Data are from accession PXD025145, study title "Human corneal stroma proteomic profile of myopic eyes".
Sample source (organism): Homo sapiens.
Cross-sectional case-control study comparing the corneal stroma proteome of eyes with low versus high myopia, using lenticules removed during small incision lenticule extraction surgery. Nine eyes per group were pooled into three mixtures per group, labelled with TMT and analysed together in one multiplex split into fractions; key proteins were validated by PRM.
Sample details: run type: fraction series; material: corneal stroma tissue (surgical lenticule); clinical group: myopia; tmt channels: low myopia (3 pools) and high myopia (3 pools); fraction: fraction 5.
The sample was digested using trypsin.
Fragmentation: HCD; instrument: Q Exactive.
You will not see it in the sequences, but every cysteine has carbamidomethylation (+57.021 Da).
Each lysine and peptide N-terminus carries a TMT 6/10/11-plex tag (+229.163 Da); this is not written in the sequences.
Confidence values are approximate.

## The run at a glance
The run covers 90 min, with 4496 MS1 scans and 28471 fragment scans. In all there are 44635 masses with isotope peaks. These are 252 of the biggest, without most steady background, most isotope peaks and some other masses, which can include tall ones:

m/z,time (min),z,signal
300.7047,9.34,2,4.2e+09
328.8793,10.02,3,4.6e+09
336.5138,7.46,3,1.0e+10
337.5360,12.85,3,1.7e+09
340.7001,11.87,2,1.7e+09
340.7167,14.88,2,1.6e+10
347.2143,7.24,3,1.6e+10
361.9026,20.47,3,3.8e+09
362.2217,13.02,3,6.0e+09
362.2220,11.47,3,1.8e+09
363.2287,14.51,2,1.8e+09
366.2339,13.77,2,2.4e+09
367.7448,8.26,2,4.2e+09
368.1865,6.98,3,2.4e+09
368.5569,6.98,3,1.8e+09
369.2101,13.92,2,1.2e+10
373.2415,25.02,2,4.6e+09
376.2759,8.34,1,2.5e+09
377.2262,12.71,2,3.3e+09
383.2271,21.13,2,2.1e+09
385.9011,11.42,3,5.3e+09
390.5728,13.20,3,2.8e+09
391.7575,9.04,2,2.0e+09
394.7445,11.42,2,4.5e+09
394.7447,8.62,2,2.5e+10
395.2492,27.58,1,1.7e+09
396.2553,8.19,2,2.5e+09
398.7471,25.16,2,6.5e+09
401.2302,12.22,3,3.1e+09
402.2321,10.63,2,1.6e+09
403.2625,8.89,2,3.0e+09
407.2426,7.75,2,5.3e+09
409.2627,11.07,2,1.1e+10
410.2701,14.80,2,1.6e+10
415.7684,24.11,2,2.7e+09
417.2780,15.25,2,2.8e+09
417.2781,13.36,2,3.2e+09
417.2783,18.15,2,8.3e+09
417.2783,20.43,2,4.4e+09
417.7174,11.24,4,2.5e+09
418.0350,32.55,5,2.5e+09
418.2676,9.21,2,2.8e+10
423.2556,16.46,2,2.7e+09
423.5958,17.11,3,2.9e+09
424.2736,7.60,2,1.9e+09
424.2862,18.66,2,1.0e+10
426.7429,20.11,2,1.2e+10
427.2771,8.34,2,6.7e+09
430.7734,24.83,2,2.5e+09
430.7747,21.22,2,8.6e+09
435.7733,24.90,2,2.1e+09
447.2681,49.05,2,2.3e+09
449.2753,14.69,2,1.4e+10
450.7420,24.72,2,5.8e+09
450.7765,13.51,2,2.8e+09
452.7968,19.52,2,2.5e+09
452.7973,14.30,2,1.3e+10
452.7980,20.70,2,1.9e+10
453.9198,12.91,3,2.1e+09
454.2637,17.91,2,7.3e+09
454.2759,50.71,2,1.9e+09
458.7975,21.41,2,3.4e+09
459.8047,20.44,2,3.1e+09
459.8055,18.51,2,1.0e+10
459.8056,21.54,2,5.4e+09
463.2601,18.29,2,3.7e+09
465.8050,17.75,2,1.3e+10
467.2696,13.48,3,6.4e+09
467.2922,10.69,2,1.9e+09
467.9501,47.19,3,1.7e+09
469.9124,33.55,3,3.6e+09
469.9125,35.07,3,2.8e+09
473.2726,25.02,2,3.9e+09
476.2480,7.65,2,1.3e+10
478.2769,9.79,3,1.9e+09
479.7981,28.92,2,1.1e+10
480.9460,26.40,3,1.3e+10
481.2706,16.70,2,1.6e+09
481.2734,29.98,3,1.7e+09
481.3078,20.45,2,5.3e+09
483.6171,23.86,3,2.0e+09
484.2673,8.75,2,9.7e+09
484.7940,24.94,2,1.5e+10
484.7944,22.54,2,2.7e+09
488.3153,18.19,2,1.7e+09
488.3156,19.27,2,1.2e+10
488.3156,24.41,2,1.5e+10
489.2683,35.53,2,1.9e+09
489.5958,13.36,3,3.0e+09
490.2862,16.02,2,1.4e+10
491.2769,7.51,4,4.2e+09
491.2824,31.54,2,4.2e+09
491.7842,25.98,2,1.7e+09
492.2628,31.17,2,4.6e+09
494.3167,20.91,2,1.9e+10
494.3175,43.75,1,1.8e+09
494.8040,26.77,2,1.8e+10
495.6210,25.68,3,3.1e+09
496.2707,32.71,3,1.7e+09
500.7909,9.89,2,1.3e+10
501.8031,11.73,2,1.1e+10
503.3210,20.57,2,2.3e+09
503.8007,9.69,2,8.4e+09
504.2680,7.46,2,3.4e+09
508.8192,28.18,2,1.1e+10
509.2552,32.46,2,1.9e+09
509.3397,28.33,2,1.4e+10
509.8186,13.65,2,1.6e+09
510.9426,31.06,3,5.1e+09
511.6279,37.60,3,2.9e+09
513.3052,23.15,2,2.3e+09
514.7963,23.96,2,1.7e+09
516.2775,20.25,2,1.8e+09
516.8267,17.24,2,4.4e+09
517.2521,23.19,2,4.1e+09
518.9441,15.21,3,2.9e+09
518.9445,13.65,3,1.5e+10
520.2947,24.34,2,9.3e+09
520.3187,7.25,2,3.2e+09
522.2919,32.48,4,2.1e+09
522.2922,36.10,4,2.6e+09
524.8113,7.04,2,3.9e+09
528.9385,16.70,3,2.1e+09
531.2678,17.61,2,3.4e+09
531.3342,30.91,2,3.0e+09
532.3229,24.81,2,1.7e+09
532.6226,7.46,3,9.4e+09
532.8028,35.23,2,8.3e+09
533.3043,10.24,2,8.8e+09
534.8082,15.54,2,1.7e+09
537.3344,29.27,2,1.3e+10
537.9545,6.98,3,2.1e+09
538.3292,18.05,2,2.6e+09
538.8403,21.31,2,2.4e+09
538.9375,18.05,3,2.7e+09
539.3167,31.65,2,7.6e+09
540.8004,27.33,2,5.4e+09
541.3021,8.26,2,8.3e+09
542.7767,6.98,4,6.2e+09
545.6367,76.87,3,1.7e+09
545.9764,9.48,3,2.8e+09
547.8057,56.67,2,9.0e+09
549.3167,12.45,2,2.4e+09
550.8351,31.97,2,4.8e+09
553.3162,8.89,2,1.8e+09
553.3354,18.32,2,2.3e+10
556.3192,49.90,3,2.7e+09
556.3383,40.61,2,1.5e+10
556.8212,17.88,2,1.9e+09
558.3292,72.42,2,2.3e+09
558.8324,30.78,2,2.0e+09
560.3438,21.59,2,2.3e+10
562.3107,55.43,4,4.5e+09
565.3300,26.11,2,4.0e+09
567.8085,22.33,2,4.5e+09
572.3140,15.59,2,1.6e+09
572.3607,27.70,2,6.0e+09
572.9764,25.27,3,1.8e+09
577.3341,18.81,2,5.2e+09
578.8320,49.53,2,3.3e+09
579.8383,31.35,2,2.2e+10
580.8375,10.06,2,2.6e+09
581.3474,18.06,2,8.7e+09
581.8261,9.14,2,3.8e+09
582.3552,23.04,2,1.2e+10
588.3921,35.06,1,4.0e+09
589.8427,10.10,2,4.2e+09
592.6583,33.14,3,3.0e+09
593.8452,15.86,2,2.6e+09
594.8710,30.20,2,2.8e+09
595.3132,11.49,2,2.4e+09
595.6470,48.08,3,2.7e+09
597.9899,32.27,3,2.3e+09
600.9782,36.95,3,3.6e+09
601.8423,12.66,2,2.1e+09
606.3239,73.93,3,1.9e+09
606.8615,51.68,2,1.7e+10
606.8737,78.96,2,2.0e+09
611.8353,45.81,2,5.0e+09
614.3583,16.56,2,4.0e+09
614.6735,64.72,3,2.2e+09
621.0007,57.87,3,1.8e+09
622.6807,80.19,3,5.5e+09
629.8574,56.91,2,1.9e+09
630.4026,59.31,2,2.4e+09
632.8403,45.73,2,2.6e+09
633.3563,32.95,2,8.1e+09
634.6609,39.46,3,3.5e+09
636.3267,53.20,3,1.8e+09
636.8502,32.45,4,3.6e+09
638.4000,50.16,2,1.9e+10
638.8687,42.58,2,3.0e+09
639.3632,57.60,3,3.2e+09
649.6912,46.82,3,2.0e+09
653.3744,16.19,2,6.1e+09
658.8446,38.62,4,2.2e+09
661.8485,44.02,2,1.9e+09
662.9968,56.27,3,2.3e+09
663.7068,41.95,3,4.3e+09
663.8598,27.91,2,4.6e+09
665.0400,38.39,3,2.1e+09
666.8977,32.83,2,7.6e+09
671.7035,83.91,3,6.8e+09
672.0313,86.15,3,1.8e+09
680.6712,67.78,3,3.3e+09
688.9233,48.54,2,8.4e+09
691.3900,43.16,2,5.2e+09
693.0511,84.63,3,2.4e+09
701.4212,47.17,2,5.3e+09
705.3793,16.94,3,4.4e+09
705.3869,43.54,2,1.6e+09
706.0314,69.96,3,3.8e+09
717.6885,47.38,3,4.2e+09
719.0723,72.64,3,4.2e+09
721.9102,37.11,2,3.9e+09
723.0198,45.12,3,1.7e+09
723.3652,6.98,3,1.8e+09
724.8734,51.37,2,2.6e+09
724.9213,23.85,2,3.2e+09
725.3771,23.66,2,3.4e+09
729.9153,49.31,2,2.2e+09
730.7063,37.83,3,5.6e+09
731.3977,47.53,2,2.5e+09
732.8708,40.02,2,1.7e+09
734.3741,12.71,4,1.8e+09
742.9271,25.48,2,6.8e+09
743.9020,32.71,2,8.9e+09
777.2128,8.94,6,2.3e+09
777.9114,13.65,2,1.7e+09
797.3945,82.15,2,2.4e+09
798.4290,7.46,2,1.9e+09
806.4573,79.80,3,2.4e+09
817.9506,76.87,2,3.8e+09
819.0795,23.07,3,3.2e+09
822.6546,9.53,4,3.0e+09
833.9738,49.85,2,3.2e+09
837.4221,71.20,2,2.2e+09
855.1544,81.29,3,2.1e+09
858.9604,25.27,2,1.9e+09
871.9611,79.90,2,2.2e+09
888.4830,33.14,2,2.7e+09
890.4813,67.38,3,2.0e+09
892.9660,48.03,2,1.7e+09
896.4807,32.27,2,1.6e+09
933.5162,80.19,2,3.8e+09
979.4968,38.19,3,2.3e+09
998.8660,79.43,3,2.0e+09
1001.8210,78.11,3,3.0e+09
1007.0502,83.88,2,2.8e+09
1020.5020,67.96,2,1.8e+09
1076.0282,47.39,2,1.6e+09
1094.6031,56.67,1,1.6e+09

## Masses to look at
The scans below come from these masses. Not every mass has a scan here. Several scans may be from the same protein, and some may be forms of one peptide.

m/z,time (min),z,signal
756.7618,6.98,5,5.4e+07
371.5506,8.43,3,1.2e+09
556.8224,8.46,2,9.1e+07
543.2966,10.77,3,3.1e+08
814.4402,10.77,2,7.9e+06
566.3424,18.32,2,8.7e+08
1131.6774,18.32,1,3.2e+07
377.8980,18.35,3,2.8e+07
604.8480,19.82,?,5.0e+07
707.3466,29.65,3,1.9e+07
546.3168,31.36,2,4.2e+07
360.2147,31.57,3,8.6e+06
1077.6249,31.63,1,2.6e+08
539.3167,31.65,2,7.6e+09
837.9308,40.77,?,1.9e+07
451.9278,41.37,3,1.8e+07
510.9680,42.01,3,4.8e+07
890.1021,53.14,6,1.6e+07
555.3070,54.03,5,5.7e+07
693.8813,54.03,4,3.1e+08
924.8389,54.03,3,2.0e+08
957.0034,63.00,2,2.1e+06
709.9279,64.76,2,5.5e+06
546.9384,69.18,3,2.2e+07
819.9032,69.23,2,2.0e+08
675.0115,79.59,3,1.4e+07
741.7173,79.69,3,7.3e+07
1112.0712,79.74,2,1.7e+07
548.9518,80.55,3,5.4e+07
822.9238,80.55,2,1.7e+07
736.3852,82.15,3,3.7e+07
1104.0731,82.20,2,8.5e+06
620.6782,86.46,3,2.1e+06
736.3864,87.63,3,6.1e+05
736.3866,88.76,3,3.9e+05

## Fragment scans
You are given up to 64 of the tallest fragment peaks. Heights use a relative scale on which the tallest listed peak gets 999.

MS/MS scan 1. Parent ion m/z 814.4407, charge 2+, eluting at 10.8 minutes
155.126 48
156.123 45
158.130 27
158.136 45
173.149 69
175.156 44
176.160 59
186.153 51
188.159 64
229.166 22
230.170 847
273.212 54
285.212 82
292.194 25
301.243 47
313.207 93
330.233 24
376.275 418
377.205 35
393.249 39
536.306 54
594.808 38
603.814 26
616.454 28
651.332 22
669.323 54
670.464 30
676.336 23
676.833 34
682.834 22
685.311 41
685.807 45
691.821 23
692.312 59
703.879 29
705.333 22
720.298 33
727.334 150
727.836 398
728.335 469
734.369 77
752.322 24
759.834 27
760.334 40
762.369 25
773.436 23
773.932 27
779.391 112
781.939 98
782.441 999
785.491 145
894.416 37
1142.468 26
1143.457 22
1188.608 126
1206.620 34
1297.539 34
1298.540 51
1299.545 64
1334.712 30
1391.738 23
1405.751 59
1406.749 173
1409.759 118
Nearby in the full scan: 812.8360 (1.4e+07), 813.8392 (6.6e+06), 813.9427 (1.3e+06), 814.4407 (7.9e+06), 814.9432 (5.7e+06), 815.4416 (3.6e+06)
Peak labels: y1 +K = 376.275, y3 +CD = 651.332, y4 +Q = 779.391, y5 +D = 894.416, b1 +M(ox) = 377.205, y4-NH3 = 762.369, b2-CH4SO = 670.464, b3-CH4SO = 785.491, b6-CH4SO = 1188.608, prec-CH4SO++ = 782.441, cleaved tag = 230.170
Putative peptide: M(ox)KDQCDK (fairly high)

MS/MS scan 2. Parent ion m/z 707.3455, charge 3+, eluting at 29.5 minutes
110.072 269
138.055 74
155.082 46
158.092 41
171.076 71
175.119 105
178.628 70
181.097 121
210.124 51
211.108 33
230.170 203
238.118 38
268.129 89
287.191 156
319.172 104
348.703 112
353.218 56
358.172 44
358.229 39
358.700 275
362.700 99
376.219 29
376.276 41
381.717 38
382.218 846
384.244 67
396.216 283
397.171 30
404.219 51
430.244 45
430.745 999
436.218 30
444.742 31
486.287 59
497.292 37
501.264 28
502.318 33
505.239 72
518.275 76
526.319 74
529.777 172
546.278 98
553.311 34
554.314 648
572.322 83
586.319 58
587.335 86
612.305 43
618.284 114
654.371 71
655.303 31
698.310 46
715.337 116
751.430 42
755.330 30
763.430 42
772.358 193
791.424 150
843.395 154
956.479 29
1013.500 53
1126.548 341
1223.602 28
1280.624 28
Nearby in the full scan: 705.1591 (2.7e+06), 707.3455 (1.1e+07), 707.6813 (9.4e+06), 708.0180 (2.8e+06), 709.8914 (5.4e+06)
Peak labels: y1 +R = 175.119, y4 +HFS = 546.278, b1 +Q = 358.229, b2 +Q = 486.287, b3 +T = 587.335, b4++ +H = 362.700, b5++ +M(ox) = 436.218, y1-NH3 = 158.092, imm(H) = 110.072, cleaved tag = 230.170
Putative peptide: QQTHM(ox)LDVMQDHFSR via the M+2 peak (low)

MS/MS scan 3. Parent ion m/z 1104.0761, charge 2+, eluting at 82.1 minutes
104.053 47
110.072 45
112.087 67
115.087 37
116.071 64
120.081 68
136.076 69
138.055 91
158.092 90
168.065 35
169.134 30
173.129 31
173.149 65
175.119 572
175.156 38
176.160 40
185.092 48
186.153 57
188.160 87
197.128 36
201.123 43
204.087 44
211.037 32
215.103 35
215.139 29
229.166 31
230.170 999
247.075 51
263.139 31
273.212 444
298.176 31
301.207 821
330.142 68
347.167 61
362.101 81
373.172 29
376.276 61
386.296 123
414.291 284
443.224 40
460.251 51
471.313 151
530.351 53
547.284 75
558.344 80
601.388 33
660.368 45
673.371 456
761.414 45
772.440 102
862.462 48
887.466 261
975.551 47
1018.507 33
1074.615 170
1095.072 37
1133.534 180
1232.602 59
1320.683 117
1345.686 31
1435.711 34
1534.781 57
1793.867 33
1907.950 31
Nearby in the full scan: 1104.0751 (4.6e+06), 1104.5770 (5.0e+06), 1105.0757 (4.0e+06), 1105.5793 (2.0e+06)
Peak labels: y1 +R = 175.119, y3 +GD = 347.167, y4 +L = 460.251, y5 +S = 547.284, y6 +L = 660.368, y7 +T = 761.414, y8 +T = 862.462, y9 +L = 975.551, y10 +V = 1074.615, y12 +MD = 1320.683, y13 +D = 1435.711, y14 +V = 1534.781, y17 +GSD = 1793.867, b1 +A = 301.207, b2 +L = 414.291, b3 +G = 471.313, b4 +S = 558.344, b5 +D = 673.371, b6 +V = 772.440, b7 +D = 887.466, b8 +M = 1018.507, b9 +D = 1133.534, b10 +V = 1232.602, b11 +L = 1345.686, y1-NH3 = 158.092, y3-NH3 = 330.142, y4-NH3 = 443.224, a1 = 273.212, a2 = 386.296, a4 = 530.351, prec-H2O++ = 1095.072, int LS-CO = 173.129, int LT-H2O = 197.128, int LS = 201.123, int DV = 215.103, int LT = 215.139, int DM = 247.075, int DMD = 362.101, int LGSD = 373.172, imm(M) = 104.053, imm(R-NH3) = 112.087, cleaved tag = 230.170
Putative peptide: ALGSDVDMDVLTTLSLGDR (high)

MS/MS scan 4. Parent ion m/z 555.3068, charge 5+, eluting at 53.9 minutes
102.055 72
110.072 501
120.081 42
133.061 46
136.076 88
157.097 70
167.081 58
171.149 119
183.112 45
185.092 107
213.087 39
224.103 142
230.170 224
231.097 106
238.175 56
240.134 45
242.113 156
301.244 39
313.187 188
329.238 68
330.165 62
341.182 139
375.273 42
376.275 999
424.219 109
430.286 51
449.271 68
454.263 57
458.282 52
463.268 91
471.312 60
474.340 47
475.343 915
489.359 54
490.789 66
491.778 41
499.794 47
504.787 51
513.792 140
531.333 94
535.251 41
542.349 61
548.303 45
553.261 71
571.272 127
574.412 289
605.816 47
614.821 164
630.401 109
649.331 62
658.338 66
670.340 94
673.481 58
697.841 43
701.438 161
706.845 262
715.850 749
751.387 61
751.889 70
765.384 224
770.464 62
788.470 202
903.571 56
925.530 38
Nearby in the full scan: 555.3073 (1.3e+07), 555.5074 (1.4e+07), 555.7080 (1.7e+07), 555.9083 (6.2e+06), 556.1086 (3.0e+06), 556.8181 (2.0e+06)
Peak labels: y1 +K = 376.275, y2 +V = 475.343, y2++ = 238.175, y3 +V = 574.412, y4 +V = 673.481, y6 +TE = 903.571, b1 +V = 329.238, b2 +T = 430.286, b3 +T = 531.333, b4 +V = 630.401, b5 +A = 701.438, b6 +S = 788.470, b7 +H = 925.530, b7++ = 463.268, b8++ +T = 513.792, b10++ +SD = 614.821, b11++ +S = 658.338, b12++ +D = 715.850, b13++ +V = 765.384, b6-H2O = 770.464, b7-H2O++ = 454.263, b8-H2O++ = 504.787, b9-H2O++ = 548.303, b10-H2O++ = 605.816, b11-H2O++ = 649.331, b12-H2O++ = 706.845, a1 = 301.244, int GV = 157.097, int PS-H2O = 167.081, int PS = 185.092, int TE-H2O = 213.087, int PSG-H2O = 224.103, int TE = 231.097, int PSG = 242.113, int VTE = 330.165, int VPSG = 341.182, int PSGVTE = 571.272, imm(E) = 102.055, imm(H) = 110.072, cleaved tag = 230.170
Putative peptide: VTTVASHTSDSDVPSGVTEVVVK (high)

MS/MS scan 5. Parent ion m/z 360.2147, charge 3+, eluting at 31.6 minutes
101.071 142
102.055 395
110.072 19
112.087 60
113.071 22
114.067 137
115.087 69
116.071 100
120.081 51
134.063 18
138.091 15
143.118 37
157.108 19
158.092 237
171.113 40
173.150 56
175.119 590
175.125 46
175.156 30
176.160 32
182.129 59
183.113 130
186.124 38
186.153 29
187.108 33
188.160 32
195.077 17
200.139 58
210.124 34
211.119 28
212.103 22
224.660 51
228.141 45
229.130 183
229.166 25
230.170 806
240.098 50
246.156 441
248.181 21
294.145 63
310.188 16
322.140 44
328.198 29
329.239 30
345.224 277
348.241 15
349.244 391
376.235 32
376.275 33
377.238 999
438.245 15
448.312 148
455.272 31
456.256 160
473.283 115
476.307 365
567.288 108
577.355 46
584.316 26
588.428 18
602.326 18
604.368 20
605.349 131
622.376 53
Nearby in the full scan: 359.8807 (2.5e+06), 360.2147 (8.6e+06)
Peak labels: y1 +R = 175.119, y2 +A = 246.156, y3 +V = 345.224, y4 +Q = 473.283, y5 +E = 602.326, b1 +F = 377.238, b2 +V = 476.307, b3 +E = 605.349, y1-H2O = 157.108, y1-NH3 = 158.092, y2-NH3 = 229.130, y3-NH3 = 328.198, y4-H2O = 455.272, y4-NH3 = 456.256, y5-H2O = 584.316, a1 = 349.244, a2 = 448.312, a3 = 577.355, int VA-CO = 143.118, int VA = 171.113, imm(Q) = 101.071, imm(E) = 102.055, imm(R-NH3) = 112.087, imm(F) = 120.081, cleaved tag = 230.170
Putative peptide: FVEQVAR via the M+1 peak (high)

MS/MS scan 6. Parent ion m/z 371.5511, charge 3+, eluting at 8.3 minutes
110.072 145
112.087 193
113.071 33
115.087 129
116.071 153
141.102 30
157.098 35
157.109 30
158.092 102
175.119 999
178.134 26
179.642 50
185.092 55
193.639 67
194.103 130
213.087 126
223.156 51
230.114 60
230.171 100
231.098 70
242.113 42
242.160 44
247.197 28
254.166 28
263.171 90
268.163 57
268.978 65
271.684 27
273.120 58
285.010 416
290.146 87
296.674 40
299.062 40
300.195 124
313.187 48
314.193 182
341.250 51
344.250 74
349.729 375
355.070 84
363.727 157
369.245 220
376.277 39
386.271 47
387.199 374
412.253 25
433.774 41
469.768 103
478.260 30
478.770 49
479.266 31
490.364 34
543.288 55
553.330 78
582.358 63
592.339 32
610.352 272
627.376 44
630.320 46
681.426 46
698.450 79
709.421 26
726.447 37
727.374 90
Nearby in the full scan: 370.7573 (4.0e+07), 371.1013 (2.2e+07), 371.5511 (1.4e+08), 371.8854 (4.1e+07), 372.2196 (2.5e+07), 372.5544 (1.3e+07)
Peak labels: y1 +R = 175.119, y2 +D = 290.146, y3 +P = 387.199, y3++ = 194.103, y5 +GV = 543.288, y6 +S = 630.320, y7 +P = 727.374, b1 +R = 386.271, b1++ = 193.639, b4 +PSG = 627.376, b4++ = 314.193, b5 +V = 726.447, b5++ = 363.727, b6++ +P = 412.253, b7++ +D = 469.768, y1-H2O = 157.109, y1-NH3 = 158.092, y2-NH3 = 273.120, b3-NH3 = 553.330, b4-NH3 = 610.352, b5-NH3 = 709.421, a5 = 698.450, int GV = 157.098, int PS = 185.092, int PD = 213.087, int PSG = 242.113, imm(R-NH3) = 112.087, cleaved tag = 230.171
Putative peptide: RPSGVPDR (high)

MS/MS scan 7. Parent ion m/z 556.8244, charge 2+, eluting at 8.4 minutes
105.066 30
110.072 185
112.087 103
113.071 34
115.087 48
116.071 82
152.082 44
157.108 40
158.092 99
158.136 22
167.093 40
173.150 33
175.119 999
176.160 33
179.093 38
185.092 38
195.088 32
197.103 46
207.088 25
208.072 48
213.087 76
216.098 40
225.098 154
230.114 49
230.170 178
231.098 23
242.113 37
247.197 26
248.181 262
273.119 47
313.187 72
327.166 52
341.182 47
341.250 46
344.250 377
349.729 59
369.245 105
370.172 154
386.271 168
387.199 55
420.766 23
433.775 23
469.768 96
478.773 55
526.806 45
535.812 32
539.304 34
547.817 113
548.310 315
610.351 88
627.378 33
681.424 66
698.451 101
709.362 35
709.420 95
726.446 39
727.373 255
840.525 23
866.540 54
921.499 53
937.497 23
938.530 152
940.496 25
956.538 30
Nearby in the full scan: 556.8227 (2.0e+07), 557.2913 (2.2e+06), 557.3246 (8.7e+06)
The same neutral mass as scan 6, in a different charge state and at about the same time. Shared peaks include scan 6's b1, b4, b5, b7++, y1, y3 and y7.
Peak labels: y1 +R = 175.119, y3 +PD = 387.199, y7 = 727.373, b1 +R = 386.271, b4 +PSG = 627.378, b5 +V = 726.446, b7 +PD = 938.530, b7++ = 469.768, y1-H2O = 157.108, y1-NH3 = 158.092, y2-NH3 = 273.119, y3-NH3 = 370.172, y7-H2O = 709.362, b4-NH3 = 610.351, b5-NH3 = 709.420, b7-NH3 = 921.499, a5 = 698.451, prec-H2O++ = 547.817, prec-NH3++ = 548.310, int PS = 185.092, int PD = 213.087, int PSG = 242.113, int PSGV = 341.182, imm(R-NH3) = 112.087, cleaved tag = 230.170
Putative peptide: RPSGVPDR (fairly high)

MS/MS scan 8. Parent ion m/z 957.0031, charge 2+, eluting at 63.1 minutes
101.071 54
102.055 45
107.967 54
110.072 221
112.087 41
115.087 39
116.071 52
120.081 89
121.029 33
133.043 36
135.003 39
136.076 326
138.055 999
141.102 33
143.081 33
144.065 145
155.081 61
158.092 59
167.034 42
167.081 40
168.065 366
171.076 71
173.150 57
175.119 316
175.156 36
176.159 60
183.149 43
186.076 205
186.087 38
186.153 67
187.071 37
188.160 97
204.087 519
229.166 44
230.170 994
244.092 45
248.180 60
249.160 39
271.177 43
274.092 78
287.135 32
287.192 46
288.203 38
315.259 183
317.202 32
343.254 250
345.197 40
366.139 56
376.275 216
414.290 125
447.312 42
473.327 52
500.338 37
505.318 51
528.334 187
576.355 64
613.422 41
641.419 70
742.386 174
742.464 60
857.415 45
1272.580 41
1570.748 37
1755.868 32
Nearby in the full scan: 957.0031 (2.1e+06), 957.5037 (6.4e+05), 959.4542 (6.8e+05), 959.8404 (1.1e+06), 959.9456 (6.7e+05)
Peak labels: y1 +R = 175.119, y2 +L = 288.203, y5 +QYY = 742.386, y6 +D = 857.415, y10 = 1272.580, y13 +ANL = 1570.748, b1 +L = 343.254, b2 +A = 414.290, b3 +N = 528.334, b4 +L = 641.419, b5 +T = 742.464, y1-NH3 = 158.092, y2-NH3 = 271.177, a1 = 315.259, a3 = 500.338, a4 = 613.422, int TQG = 287.135, imm(Q) = 101.071, imm(E) = 102.055, imm(R-NH3) = 112.087, imm(Y) = 136.076, cleaved tag = 230.170
Putative peptide: LANLTQGEDQYYLR (high)

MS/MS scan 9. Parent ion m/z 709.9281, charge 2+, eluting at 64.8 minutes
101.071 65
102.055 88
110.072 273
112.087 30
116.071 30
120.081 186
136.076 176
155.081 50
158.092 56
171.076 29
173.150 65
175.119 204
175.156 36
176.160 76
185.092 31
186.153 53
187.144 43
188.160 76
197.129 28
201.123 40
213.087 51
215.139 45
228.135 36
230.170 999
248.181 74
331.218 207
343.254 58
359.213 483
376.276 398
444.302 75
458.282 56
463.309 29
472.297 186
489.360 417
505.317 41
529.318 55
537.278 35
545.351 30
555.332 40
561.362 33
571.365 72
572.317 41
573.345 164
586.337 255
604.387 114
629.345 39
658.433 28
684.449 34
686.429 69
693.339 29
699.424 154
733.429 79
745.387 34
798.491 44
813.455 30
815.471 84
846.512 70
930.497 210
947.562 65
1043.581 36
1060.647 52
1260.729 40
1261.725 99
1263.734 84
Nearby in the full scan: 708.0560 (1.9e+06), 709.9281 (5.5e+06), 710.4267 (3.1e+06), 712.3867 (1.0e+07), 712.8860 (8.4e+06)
Peak labels: y1 +K = 376.276, y2 +L = 489.360, y3 +D = 604.387, y4 +E = 733.429, y5 +L = 846.512, y6 +T = 947.562, y7 +L = 1060.647, b1 +E = 359.213, b2 +L = 472.297, b3 +T = 573.345, b4 +L = 686.429, b5 +E = 815.471, b6 +D = 930.497, b7 +L = 1043.581, b3-H2O = 555.332, a1 = 331.218, a2 = 444.302, a3 = 545.351, a4 = 658.433, int LT-CO = 187.144, int LT-H2O = 197.129, int LT = 215.139, imm(E) = 102.055, cleaved tag = 230.170
Putative peptide: ELTLEDLK (high)

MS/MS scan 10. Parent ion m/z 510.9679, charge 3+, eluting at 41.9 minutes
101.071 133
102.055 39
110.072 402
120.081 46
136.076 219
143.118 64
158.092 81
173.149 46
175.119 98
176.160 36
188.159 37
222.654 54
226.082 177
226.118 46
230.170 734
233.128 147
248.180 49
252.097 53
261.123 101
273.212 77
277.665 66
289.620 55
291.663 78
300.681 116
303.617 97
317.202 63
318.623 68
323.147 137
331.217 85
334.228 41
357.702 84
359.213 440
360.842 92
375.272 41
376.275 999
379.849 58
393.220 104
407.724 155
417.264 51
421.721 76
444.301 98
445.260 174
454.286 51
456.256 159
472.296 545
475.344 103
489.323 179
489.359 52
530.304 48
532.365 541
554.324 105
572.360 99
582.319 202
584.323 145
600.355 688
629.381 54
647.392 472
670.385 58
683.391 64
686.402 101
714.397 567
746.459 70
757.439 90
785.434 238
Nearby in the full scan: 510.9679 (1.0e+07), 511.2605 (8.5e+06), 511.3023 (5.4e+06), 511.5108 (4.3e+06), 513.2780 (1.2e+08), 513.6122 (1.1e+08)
Peak labels: y1 +K = 376.275, y2 +V = 475.344, y3 +G = 532.365, y4 +N(deam) = 647.392, y5 +V = 746.459, y8++ +QNA = 530.304, b1 +E = 359.213, b2 +I = 472.296, b3 +Q = 600.355, b4 +N = 714.397, b5 +A = 785.434, y4-H2O = 629.381, b2-H2O = 454.286, a1 = 331.217, a2 = 444.301, a3 = 572.360, a4 = 686.402, a5 = 757.439, imm(Q) = 101.071, imm(E) = 102.055, cleaved tag = 230.170
Putative peptide: EIQNAVN(deam)GVK (high)

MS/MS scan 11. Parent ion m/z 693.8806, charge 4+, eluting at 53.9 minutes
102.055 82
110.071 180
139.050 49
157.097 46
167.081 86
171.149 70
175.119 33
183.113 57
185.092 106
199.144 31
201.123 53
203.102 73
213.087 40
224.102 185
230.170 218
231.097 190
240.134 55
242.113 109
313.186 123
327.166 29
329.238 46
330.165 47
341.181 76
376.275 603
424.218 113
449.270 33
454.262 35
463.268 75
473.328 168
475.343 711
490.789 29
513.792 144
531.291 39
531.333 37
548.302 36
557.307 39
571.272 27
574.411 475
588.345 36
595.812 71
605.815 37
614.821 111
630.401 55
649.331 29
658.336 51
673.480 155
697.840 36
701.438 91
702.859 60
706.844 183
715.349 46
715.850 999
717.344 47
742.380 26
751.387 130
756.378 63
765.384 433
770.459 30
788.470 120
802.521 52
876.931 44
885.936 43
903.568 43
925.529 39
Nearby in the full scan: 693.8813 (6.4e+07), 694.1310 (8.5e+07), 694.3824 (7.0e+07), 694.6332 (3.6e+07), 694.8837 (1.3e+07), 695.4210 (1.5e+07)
The same neutral mass as scan 4, at another charge and at about the same time. Recurring here: scan 4's b11++, b12++, b13++, y1, y2, y3, y4 and y6.
Peak labels: y1 +K = 376.275, y2 +V = 475.343, y3 +V = 574.411, y4 +V = 673.480, y5 +E = 802.521, y6 +T = 903.568, b1 +V = 329.238, b3 +TT = 531.333, b4 +V = 630.401, b5 +A = 701.438, b6 +S = 788.470, b7 +H = 925.529, b7++ = 463.268, b8++ +T = 513.792, b9++ +S = 557.307, b10++ +D = 614.821, b11++ +S = 658.336, b12++ +D = 715.850, b13++ +V = 765.384, b16++ +PSG = 885.936, b6-H2O = 770.459, b7-H2O++ = 454.262, b9-H2O++ = 548.302, b10-H2O++ = 605.815, b11-H2O++ = 649.331, b12-H2O++ = 706.844, b13-H2O++ = 756.378, b16-H2O++ = 876.931, int GV = 157.097, int PS-H2O = 167.081, int VV-CO = 171.149, int TV-H2O = 183.113, int PS = 185.092, int VV = 199.144, int TV = 201.123, int TT = 203.102, int TE-H2O = 213.087, int PSG-H2O = 224.102, int TE = 231.097, int PSG = 242.113, int VTE = 330.165, int VPSG = 341.181, int PSGVTE = 571.272, imm(E) = 102.055, imm(H) = 110.071, cleaved tag = 230.170
Putative peptide: VTTVASHTSDSDVPSGVTEVVVK (high)

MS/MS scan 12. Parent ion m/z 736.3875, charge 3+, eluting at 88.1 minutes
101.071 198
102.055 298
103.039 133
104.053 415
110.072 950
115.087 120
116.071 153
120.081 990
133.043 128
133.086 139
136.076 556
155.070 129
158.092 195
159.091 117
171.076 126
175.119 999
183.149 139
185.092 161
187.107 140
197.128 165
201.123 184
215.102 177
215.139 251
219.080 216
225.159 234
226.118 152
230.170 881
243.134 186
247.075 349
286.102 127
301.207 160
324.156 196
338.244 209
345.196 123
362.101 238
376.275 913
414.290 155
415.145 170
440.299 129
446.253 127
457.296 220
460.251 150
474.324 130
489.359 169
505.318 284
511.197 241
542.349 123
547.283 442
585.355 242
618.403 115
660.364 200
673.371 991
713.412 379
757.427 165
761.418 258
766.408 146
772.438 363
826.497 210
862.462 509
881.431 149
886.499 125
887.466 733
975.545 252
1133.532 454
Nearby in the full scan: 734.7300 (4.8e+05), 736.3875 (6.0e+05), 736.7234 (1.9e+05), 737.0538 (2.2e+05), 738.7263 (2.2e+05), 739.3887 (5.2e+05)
The same neutral mass as scan 3, in a different charge state, but 6 min later. The peaks in common include scan 3's b9, y1, y4, y5, y6, y7, y8 and y9.
Peak labels: y1 +R = 175.119, y4 +LGD = 460.251, y5 +S = 547.283, y6 +L = 660.364, y7 +T = 761.418, y8 +T = 862.462, y9 +L = 975.545, b1 +A = 301.207, b2 +L = 414.290, b5 +GSD = 673.371, b6 +V = 772.438, b7 +D = 887.466, b9 +MD = 1133.532, y1-NH3 = 158.092, int DMD = 362.101, imm(M) = 104.053, cleaved tag = 230.170
Putative peptide: ALGSDVDMDVLTTLSLGDR (high)

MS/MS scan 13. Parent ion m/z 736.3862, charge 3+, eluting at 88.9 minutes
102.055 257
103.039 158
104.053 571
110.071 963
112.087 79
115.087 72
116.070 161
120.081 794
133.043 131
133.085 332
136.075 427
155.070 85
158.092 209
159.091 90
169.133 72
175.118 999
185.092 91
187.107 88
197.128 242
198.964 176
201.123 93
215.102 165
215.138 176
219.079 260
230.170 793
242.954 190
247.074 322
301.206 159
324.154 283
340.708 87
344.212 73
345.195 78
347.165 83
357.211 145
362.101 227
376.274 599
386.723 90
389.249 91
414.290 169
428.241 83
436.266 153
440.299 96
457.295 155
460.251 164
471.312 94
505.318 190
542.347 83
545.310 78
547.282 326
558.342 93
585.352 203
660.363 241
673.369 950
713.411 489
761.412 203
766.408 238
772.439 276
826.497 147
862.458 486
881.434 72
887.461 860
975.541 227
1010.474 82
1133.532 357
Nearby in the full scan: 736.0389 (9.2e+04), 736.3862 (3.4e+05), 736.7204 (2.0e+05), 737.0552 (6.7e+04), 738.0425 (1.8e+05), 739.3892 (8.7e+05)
The same neutral mass as scan 3, in a different charge state, but 7 min later. Recurring here: scan 3's y1, y3, y4, y5, y6, y7, y8 and y9.
Peak labels: y1 +R = 175.118, y3 +GD = 347.165, y4 +L = 460.251, y5 +S = 547.282, y6 +L = 660.363, y7 +T = 761.412, y8 +T = 862.458, y9 +L = 975.541, b1 +A = 301.206, b2 +L = 414.290, b3 +G = 471.312, b4 +S = 558.342, b5 +D = 673.369, b6 +V = 772.439, b7 +D = 887.461, b9 +MD = 1133.532, y1-NH3 = 158.092, int DMD = 362.101, imm(M) = 104.053, imm(R-NH3) = 112.087, cleaved tag = 230.170
Putative peptide: ALGSDVDMDVLTTLSLGDR (high)

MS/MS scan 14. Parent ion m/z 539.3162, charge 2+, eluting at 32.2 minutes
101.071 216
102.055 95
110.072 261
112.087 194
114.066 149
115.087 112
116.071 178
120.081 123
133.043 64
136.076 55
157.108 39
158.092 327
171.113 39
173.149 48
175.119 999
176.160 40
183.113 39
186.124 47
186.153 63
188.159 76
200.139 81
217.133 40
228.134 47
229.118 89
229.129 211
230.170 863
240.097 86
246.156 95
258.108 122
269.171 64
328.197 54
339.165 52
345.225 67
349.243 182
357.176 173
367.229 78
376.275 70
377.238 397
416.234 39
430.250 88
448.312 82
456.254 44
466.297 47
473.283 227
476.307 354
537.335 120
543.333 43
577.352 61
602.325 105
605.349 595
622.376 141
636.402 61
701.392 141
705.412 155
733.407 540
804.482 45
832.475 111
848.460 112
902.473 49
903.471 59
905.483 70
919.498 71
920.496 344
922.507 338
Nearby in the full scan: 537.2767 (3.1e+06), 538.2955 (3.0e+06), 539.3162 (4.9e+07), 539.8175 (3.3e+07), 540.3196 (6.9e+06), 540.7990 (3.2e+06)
Peak labels: y1 +R = 175.119, y2 +A = 246.156, y3 +V = 345.225, y4 +Q = 473.283, y5 +E = 602.325, y6 +V = 701.392, b1 +F = 377.238, b2 +V = 476.307, b3 +E = 605.349, b4 +Q = 733.407, b5 +V = 832.475, y1-H2O = 157.108, y1-NH3 = 158.092, y2-NH3 = 229.129, y3-NH3 = 328.197, y4-NH3 = 456.254, a1 = 349.243, a2 = 448.312, a3 = 577.352, a4 = 705.412, a5 = 804.482, int VA = 171.113, int QV-CO = 200.139, int QV = 228.134, int VE = 229.118, int EQ-H2O = 240.097, int EQ = 258.108, int VEQ-H2O = 339.165, int VEQ = 357.176, imm(Q) = 101.071, imm(E) = 102.055, imm(R-NH3) = 112.087, imm(F) = 120.081, cleaved tag = 230.170
Putative peptide: FVEQVAR (high)

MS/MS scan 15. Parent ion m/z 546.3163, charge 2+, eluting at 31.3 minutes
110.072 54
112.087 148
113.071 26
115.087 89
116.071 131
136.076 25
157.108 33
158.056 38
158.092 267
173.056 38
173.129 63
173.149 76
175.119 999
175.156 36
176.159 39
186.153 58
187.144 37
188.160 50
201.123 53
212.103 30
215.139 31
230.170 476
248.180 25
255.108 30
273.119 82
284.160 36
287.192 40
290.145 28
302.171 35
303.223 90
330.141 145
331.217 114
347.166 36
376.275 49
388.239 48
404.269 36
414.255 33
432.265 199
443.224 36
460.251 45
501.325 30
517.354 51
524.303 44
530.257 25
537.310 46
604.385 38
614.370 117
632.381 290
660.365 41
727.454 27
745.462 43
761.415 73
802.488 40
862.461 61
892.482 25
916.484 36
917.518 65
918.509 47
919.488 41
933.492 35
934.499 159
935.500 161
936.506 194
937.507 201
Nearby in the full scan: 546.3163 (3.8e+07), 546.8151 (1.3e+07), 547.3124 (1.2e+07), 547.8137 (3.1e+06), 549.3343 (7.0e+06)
Relative to scan 13, the neutral mass is about 1115.52 Da lighter. The peaks in common include scan 13's y1, y3, y4, y6 and y7.
Peak labels: y1 +R = 175.119, y2 +D = 290.145, y3 +G = 347.166, y4 +L = 460.251, y6 +LS = 660.365, y7 +T = 761.415, b1 +T = 331.217, b2 +T = 432.265, b4 +LS = 632.381, b5 +L = 745.462, b6 +G = 802.488, b7 +D = 917.518, y1-H2O = 157.108, y1-NH3 = 158.092, y2-NH3 = 273.119, y3-NH3 = 330.141, y4-NH3 = 443.224, y5-NH3 = 530.257, b2-H2O = 414.255, b4-H2O = 614.370, b5-H2O = 727.454, a1 = 303.223, a2 = 404.269, a3 = 517.354, a4 = 604.385, prec-H2O++ = 537.310, int GD = 173.056, int LS-CO = 173.129, int TL-CO = 187.144, int LS = 201.123, int TL = 215.139, int TLS-H2O = 284.160, int TLS = 302.171, imm(R-NH3) = 112.087, cleaved tag = 230.170
Putative peptide: TTLSLGDR (high)

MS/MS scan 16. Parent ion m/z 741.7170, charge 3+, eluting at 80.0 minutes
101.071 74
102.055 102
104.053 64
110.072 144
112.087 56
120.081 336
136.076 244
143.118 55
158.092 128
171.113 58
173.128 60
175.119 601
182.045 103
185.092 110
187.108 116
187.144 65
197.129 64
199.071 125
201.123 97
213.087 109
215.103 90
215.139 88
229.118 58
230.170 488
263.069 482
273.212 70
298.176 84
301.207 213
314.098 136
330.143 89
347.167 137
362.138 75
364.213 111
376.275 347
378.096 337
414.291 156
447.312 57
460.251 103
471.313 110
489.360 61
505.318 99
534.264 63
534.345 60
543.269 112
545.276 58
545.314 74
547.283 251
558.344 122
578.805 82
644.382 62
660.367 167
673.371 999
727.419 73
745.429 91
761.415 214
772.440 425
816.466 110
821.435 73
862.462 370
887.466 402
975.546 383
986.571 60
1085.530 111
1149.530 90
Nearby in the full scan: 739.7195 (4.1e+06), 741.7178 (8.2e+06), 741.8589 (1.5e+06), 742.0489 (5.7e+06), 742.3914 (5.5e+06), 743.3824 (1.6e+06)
Compared with scan 12, the neutral mass is about 15.99 Da heavier. Shared peaks include that scan's b7, y1, y4, y5, y6, y7, y8 and y9. Shifted by that mass: scan 12's b9 to 1149.530.
Peak labels: y1 +R = 175.119, y3 +GD = 347.167, y4 +L = 460.251, y5 +S = 547.283, y6 +L = 660.367, y7 +T = 761.415, y8 +T = 862.462, y9 +L = 975.546, b1 +A = 301.207, b2 +L = 414.291, b3 +G = 471.313, b4 +S = 558.344, b5 +D = 673.371, b6 +V = 772.440, b7 +D = 887.466, b9 +M(ox)D = 1149.530, y1-NH3 = 158.092, y3-NH3 = 330.143, b9-CH4SO = 1085.530, a1 = 273.212, int LG-CO = 143.118, int LG = 171.113, int LS-CO = 173.128, int DV-CO = 187.108, int LT-CO = 187.144, int LT-H2O = 197.129, int LS = 201.123, int DV = 215.103, int LT = 215.139, int DM(ox) = 263.069, int VDM(ox) = 362.138, int DM(ox)D = 378.096, imm(M) = 104.053, imm(R-NH3) = 112.087, cleaved tag = 230.170
Putative peptide: ALGSDVDM(ox)DVLTTLSLGDR (high)

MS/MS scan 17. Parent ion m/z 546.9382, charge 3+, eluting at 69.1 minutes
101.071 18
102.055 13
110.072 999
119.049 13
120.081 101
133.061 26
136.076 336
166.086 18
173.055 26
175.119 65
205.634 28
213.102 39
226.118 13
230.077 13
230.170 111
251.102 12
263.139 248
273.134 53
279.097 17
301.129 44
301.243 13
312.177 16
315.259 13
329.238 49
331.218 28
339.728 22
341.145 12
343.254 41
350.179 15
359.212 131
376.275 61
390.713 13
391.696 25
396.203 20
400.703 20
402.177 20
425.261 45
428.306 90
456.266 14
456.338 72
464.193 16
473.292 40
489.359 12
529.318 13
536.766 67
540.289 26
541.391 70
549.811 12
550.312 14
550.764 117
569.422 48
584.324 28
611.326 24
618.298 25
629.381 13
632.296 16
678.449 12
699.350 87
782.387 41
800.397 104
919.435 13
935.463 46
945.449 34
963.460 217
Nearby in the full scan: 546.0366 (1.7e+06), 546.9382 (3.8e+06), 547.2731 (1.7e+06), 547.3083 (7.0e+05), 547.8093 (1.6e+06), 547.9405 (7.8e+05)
Peak labels: y1 +F = 166.086, y2 +P = 263.139, b1 +E = 359.212, b2 +P = 456.266, b3 +Q = 584.324, b4 +D = 699.350, b5 +T = 800.397, b6 +Y = 963.460, b7++ +H = 550.764, b8++ +Y = 632.296, b5-H2O = 782.387, b6-H2O = 945.449, a1 = 331.218, a6 = 935.463, int PQ = 226.118, int YH-CO = 273.134, int YH = 301.129, int PQD = 341.145, int TYH = 402.177, int YHY = 464.193, imm(Q) = 101.071, imm(E) = 102.055, imm(H) = 110.072, imm(F) = 120.081, imm(Y) = 136.076, cleaved tag = 230.170
Putative peptide: EPQDTYHYLPF (high)

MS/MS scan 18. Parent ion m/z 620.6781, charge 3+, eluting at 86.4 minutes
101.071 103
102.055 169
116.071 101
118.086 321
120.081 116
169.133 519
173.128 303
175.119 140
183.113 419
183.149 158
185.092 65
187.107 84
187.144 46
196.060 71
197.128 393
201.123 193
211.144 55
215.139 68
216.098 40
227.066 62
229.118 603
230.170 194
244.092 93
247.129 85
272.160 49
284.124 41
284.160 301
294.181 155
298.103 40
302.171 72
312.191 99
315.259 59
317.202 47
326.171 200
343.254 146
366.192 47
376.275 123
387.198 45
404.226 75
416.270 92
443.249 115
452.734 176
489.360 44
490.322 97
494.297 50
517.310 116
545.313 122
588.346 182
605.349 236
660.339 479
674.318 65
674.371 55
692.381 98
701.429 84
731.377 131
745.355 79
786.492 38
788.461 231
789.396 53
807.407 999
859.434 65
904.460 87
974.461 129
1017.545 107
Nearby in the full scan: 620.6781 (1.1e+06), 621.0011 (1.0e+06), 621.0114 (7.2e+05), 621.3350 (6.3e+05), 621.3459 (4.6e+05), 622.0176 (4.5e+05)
Peak labels: y1 +V = 118.086, y2 +E = 247.129, y4 +PV = 443.249, b1 +L = 343.254, b2 +F = 490.322, b3 +D = 605.349, b4 +S = 692.381, b5 +D = 807.407, b6 +P = 904.460, b7 +I = 1017.545, y2-H2O = 229.118, b4-H2O = 674.371, b5-H2O = 789.396, a1 = 315.259, int TVT-H2O = 284.160, int PIT-H2O = 294.181, int TVT = 302.171, int PIT = 312.191, int DPI = 326.171, imm(E) = 102.055, imm(F) = 120.081, cleaved tag = 230.170
Putative peptide: LFDSDPITVTVPVEV (high)

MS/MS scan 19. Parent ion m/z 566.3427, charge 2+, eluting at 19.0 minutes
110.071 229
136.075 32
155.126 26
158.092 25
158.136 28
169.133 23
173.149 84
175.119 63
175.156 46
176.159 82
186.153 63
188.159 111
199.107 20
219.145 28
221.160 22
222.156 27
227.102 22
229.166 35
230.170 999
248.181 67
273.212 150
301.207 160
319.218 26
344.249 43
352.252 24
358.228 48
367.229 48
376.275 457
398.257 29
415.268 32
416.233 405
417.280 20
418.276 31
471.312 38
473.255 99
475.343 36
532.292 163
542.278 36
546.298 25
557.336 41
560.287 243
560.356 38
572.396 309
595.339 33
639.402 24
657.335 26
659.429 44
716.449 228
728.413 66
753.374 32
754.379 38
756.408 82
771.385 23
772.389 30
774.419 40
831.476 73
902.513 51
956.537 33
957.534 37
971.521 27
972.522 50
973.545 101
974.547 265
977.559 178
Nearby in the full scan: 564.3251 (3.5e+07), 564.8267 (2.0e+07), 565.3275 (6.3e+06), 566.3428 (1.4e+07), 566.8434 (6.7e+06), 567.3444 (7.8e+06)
Peak labels: y1 +K = 376.275, y2 +V = 475.343, y3 +P = 572.396, y4 +S = 659.429, y5 +G = 716.449, y6 +D = 831.476, b1 +A = 301.207, b2 +D = 416.233, b3 +G = 473.255, b4 +S = 560.287, b5 +P = 657.335, b6 +V = 756.408, b4-H2O = 542.278, a1 = 273.212, a4 = 532.292, a6 = 728.413, prec-H2O++ = 557.336, cleaved tag = 230.170
Putative peptide: ADGSPVK (high)

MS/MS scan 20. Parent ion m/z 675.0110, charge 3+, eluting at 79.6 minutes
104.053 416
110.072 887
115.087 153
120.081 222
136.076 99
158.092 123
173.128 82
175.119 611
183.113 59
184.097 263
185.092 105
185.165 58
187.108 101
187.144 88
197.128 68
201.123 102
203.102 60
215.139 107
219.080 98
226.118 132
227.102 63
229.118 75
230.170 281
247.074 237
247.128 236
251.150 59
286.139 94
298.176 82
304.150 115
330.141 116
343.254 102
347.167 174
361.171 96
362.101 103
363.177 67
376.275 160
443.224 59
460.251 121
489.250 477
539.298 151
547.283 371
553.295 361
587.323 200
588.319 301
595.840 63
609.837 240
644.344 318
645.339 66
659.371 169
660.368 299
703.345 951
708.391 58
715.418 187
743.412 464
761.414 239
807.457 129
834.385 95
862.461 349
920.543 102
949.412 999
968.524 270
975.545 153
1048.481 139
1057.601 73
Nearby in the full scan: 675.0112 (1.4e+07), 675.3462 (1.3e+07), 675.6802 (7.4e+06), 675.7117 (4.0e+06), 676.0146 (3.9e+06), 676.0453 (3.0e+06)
Compared with scan 13, the neutral mass is about 184.13 Da lighter. The peaks in common include that scan's y1, y3, y4, y5, y6, y7, y8 and y9. Shifted by that mass: that scan's b5 to 489.250 (b3 here), b6 to 588.319 (b4 here), b7 to 703.345 (b5 here), b9 to 949.412 (b7 here).
Peak labels: y1 +R = 175.119, y3 +GD = 347.167, y4 +L = 460.251, y5 +S = 547.283, y6 +L = 660.368, y7 +T = 761.414, y8 +T = 862.461, y9 +L = 975.545, b3 +GSD = 489.250, b4 +V = 588.319, b5 +D = 703.345, b6 +M = 834.385, b7 +D = 949.412, b8 +V = 1048.481, y1-NH3 = 158.092, y3-NH3 = 330.141, y4-NH3 = 443.224, int LS-CO = 173.128, int LS-H2O = 183.113, int TT-H2O = 185.092, int LT-CO = 187.144, int LT-H2O = 197.128, int LS = 201.123, int TT = 203.102, int LT = 215.139, int DM-CO = 219.080, int DM = 247.074, int LGD = 286.139, int DMD = 362.101, imm(M) = 104.053, cleaved tag = 230.170
Putative peptide: GSDVDMDVLTTLSLGDR (high)

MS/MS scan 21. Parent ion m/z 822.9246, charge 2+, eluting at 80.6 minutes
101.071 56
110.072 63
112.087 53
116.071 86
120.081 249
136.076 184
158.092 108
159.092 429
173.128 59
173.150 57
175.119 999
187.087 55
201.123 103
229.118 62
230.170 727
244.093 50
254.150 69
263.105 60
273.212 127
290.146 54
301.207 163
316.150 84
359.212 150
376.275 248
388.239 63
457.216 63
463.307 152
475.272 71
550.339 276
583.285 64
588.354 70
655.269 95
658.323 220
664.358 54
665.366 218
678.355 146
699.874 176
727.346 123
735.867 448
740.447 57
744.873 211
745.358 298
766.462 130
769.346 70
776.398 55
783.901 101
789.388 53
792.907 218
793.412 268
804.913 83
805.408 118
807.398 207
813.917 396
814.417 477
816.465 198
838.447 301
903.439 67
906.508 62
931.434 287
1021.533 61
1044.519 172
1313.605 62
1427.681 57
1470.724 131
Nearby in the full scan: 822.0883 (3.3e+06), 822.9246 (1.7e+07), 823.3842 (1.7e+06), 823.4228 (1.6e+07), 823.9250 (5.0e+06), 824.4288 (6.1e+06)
Peak labels: y1 +R = 175.119, y2 +D = 290.146, y5 +LFQ = 678.355, y6 +E = 807.398, b1 +A = 301.207, b2 +S = 388.239, b3 +S = 475.272, b4 +I = 588.354, b6 +ID(na) = 838.447, b11 = 1470.724, y1-NH3 = 158.092, y6-H2O = 789.388, a1 = 273.212, prec-H2O++ = 813.917, imm(Q) = 101.071, imm(R-NH3) = 112.087, imm(F) = 120.081, cleaved tag = 230.170, prec-H2O++ 13C = 814.417
Putative peptide: ASSIIDELFQDR with a sodium ion in place of a proton (+21.982 Da) (unlocalised) (fairly high)

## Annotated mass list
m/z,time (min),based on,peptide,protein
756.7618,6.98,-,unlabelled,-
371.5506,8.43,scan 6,RPSGVPDR,Immunoglobulin lambda-1 light chain (P0DOX8) (or a close relative)
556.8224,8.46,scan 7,RPSGVPDR,Immunoglobulin lambda-1 light chain (P0DOX8) (or a close relative)
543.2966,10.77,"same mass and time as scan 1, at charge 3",M(ox)KDQCDK,CLU
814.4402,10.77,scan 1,M(ox)KDQCDK,CLU
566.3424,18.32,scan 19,ADGSPVK,Immunoglobulin lambda-1 light chain (P0DOX8) (or a close relative)
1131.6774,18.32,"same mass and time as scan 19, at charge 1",ADGSPVK,Immunoglobulin lambda-1 light chain (P0DOX8) (or a close relative)
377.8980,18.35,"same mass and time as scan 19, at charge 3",ADGSPVK,Immunoglobulin lambda-1 light chain (P0DOX8) (or a close relative)
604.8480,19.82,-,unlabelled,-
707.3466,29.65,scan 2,QQTHM(ox)LDVMQDHFSR via the M+2 peak (only a guess),"CLU, if the peptide is right"
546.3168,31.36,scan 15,TTLSLGDR,COL6A2
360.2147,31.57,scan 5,FVEQVAR via the M+1 peak,COL6A2
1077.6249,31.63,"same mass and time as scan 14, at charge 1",FVEQVAR,COL6A2
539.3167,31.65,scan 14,FVEQVAR,COL6A2
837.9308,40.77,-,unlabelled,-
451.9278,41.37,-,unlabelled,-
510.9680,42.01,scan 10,EIQNAVN(deam)GVK,CLU
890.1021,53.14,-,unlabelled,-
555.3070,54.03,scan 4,VTTVASHTSDSDVPSGVTEVVVK,CLU
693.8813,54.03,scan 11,VTTVASHTSDSDVPSGVTEVVVK,CLU
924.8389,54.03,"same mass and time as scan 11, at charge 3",VTTVASHTSDSDVPSGVTEVVVK,CLU
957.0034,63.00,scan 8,LANLTQGEDQYYLR,CLU
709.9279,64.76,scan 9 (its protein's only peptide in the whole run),ELTLEDLK,CD14 (rests on one peptide)
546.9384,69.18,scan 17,EPQDTYHYLPF,CLU
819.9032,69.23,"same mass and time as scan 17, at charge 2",EPQDTYHYLPF,CLU
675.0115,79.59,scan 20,GSDVDMDVLTTLSLGDR,COL6A2
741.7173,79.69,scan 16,ALGSDVDM(ox)DVLTTLSLGDR,COL6A2
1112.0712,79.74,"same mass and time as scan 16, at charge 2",ALGSDVDM(ox)DVLTTLSLGDR,COL6A2
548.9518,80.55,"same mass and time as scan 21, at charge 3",ASSIIDELFQDR with a sodium ion in place of a proton (+21.982 Da); the site is not settled,CLU
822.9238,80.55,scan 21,ASSIIDELFQDR with a sodium ion in place of a proton (+21.982 Da) (unlocalised),CLU
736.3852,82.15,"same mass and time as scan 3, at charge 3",ALGSDVDMDVLTTLSLGDR,COL6A2
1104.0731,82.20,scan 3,ALGSDVDMDVLTTLSLGDR,COL6A2
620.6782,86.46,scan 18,LFDSDPITVTVPVEV,CLU
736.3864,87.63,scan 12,ALGSDVDMDVLTTLSLGDR,COL6A2
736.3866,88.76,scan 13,ALGSDVDMDVLTTLSLGDR,COL6A2

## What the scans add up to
- Scans 1, 4, 8, 10, 11, 17, 18 and 21: 7 peptides of Clusterin (CLU, P10909). These scans cover residues 45-54, 183-194, 199-209, 298-304 and 372-423 of its 449 residues. Scan 2 may belong here too.
- Scans 3, 5, 12, 13, 14, 15, 16 and 20: 4 peptides of Collagen alpha-2(VI) chain (COL6A2, P12110). These scans cover residues 855-861 and 975-993 of its 1019 residues.
- Scans 6, 7 and 19: 2 peptides of Immunoglobulin lambda-1 light chain (P0DOX8). These scans cover residues 56-63 and 154-160 of its 216 residues. Each could also come from a close relative.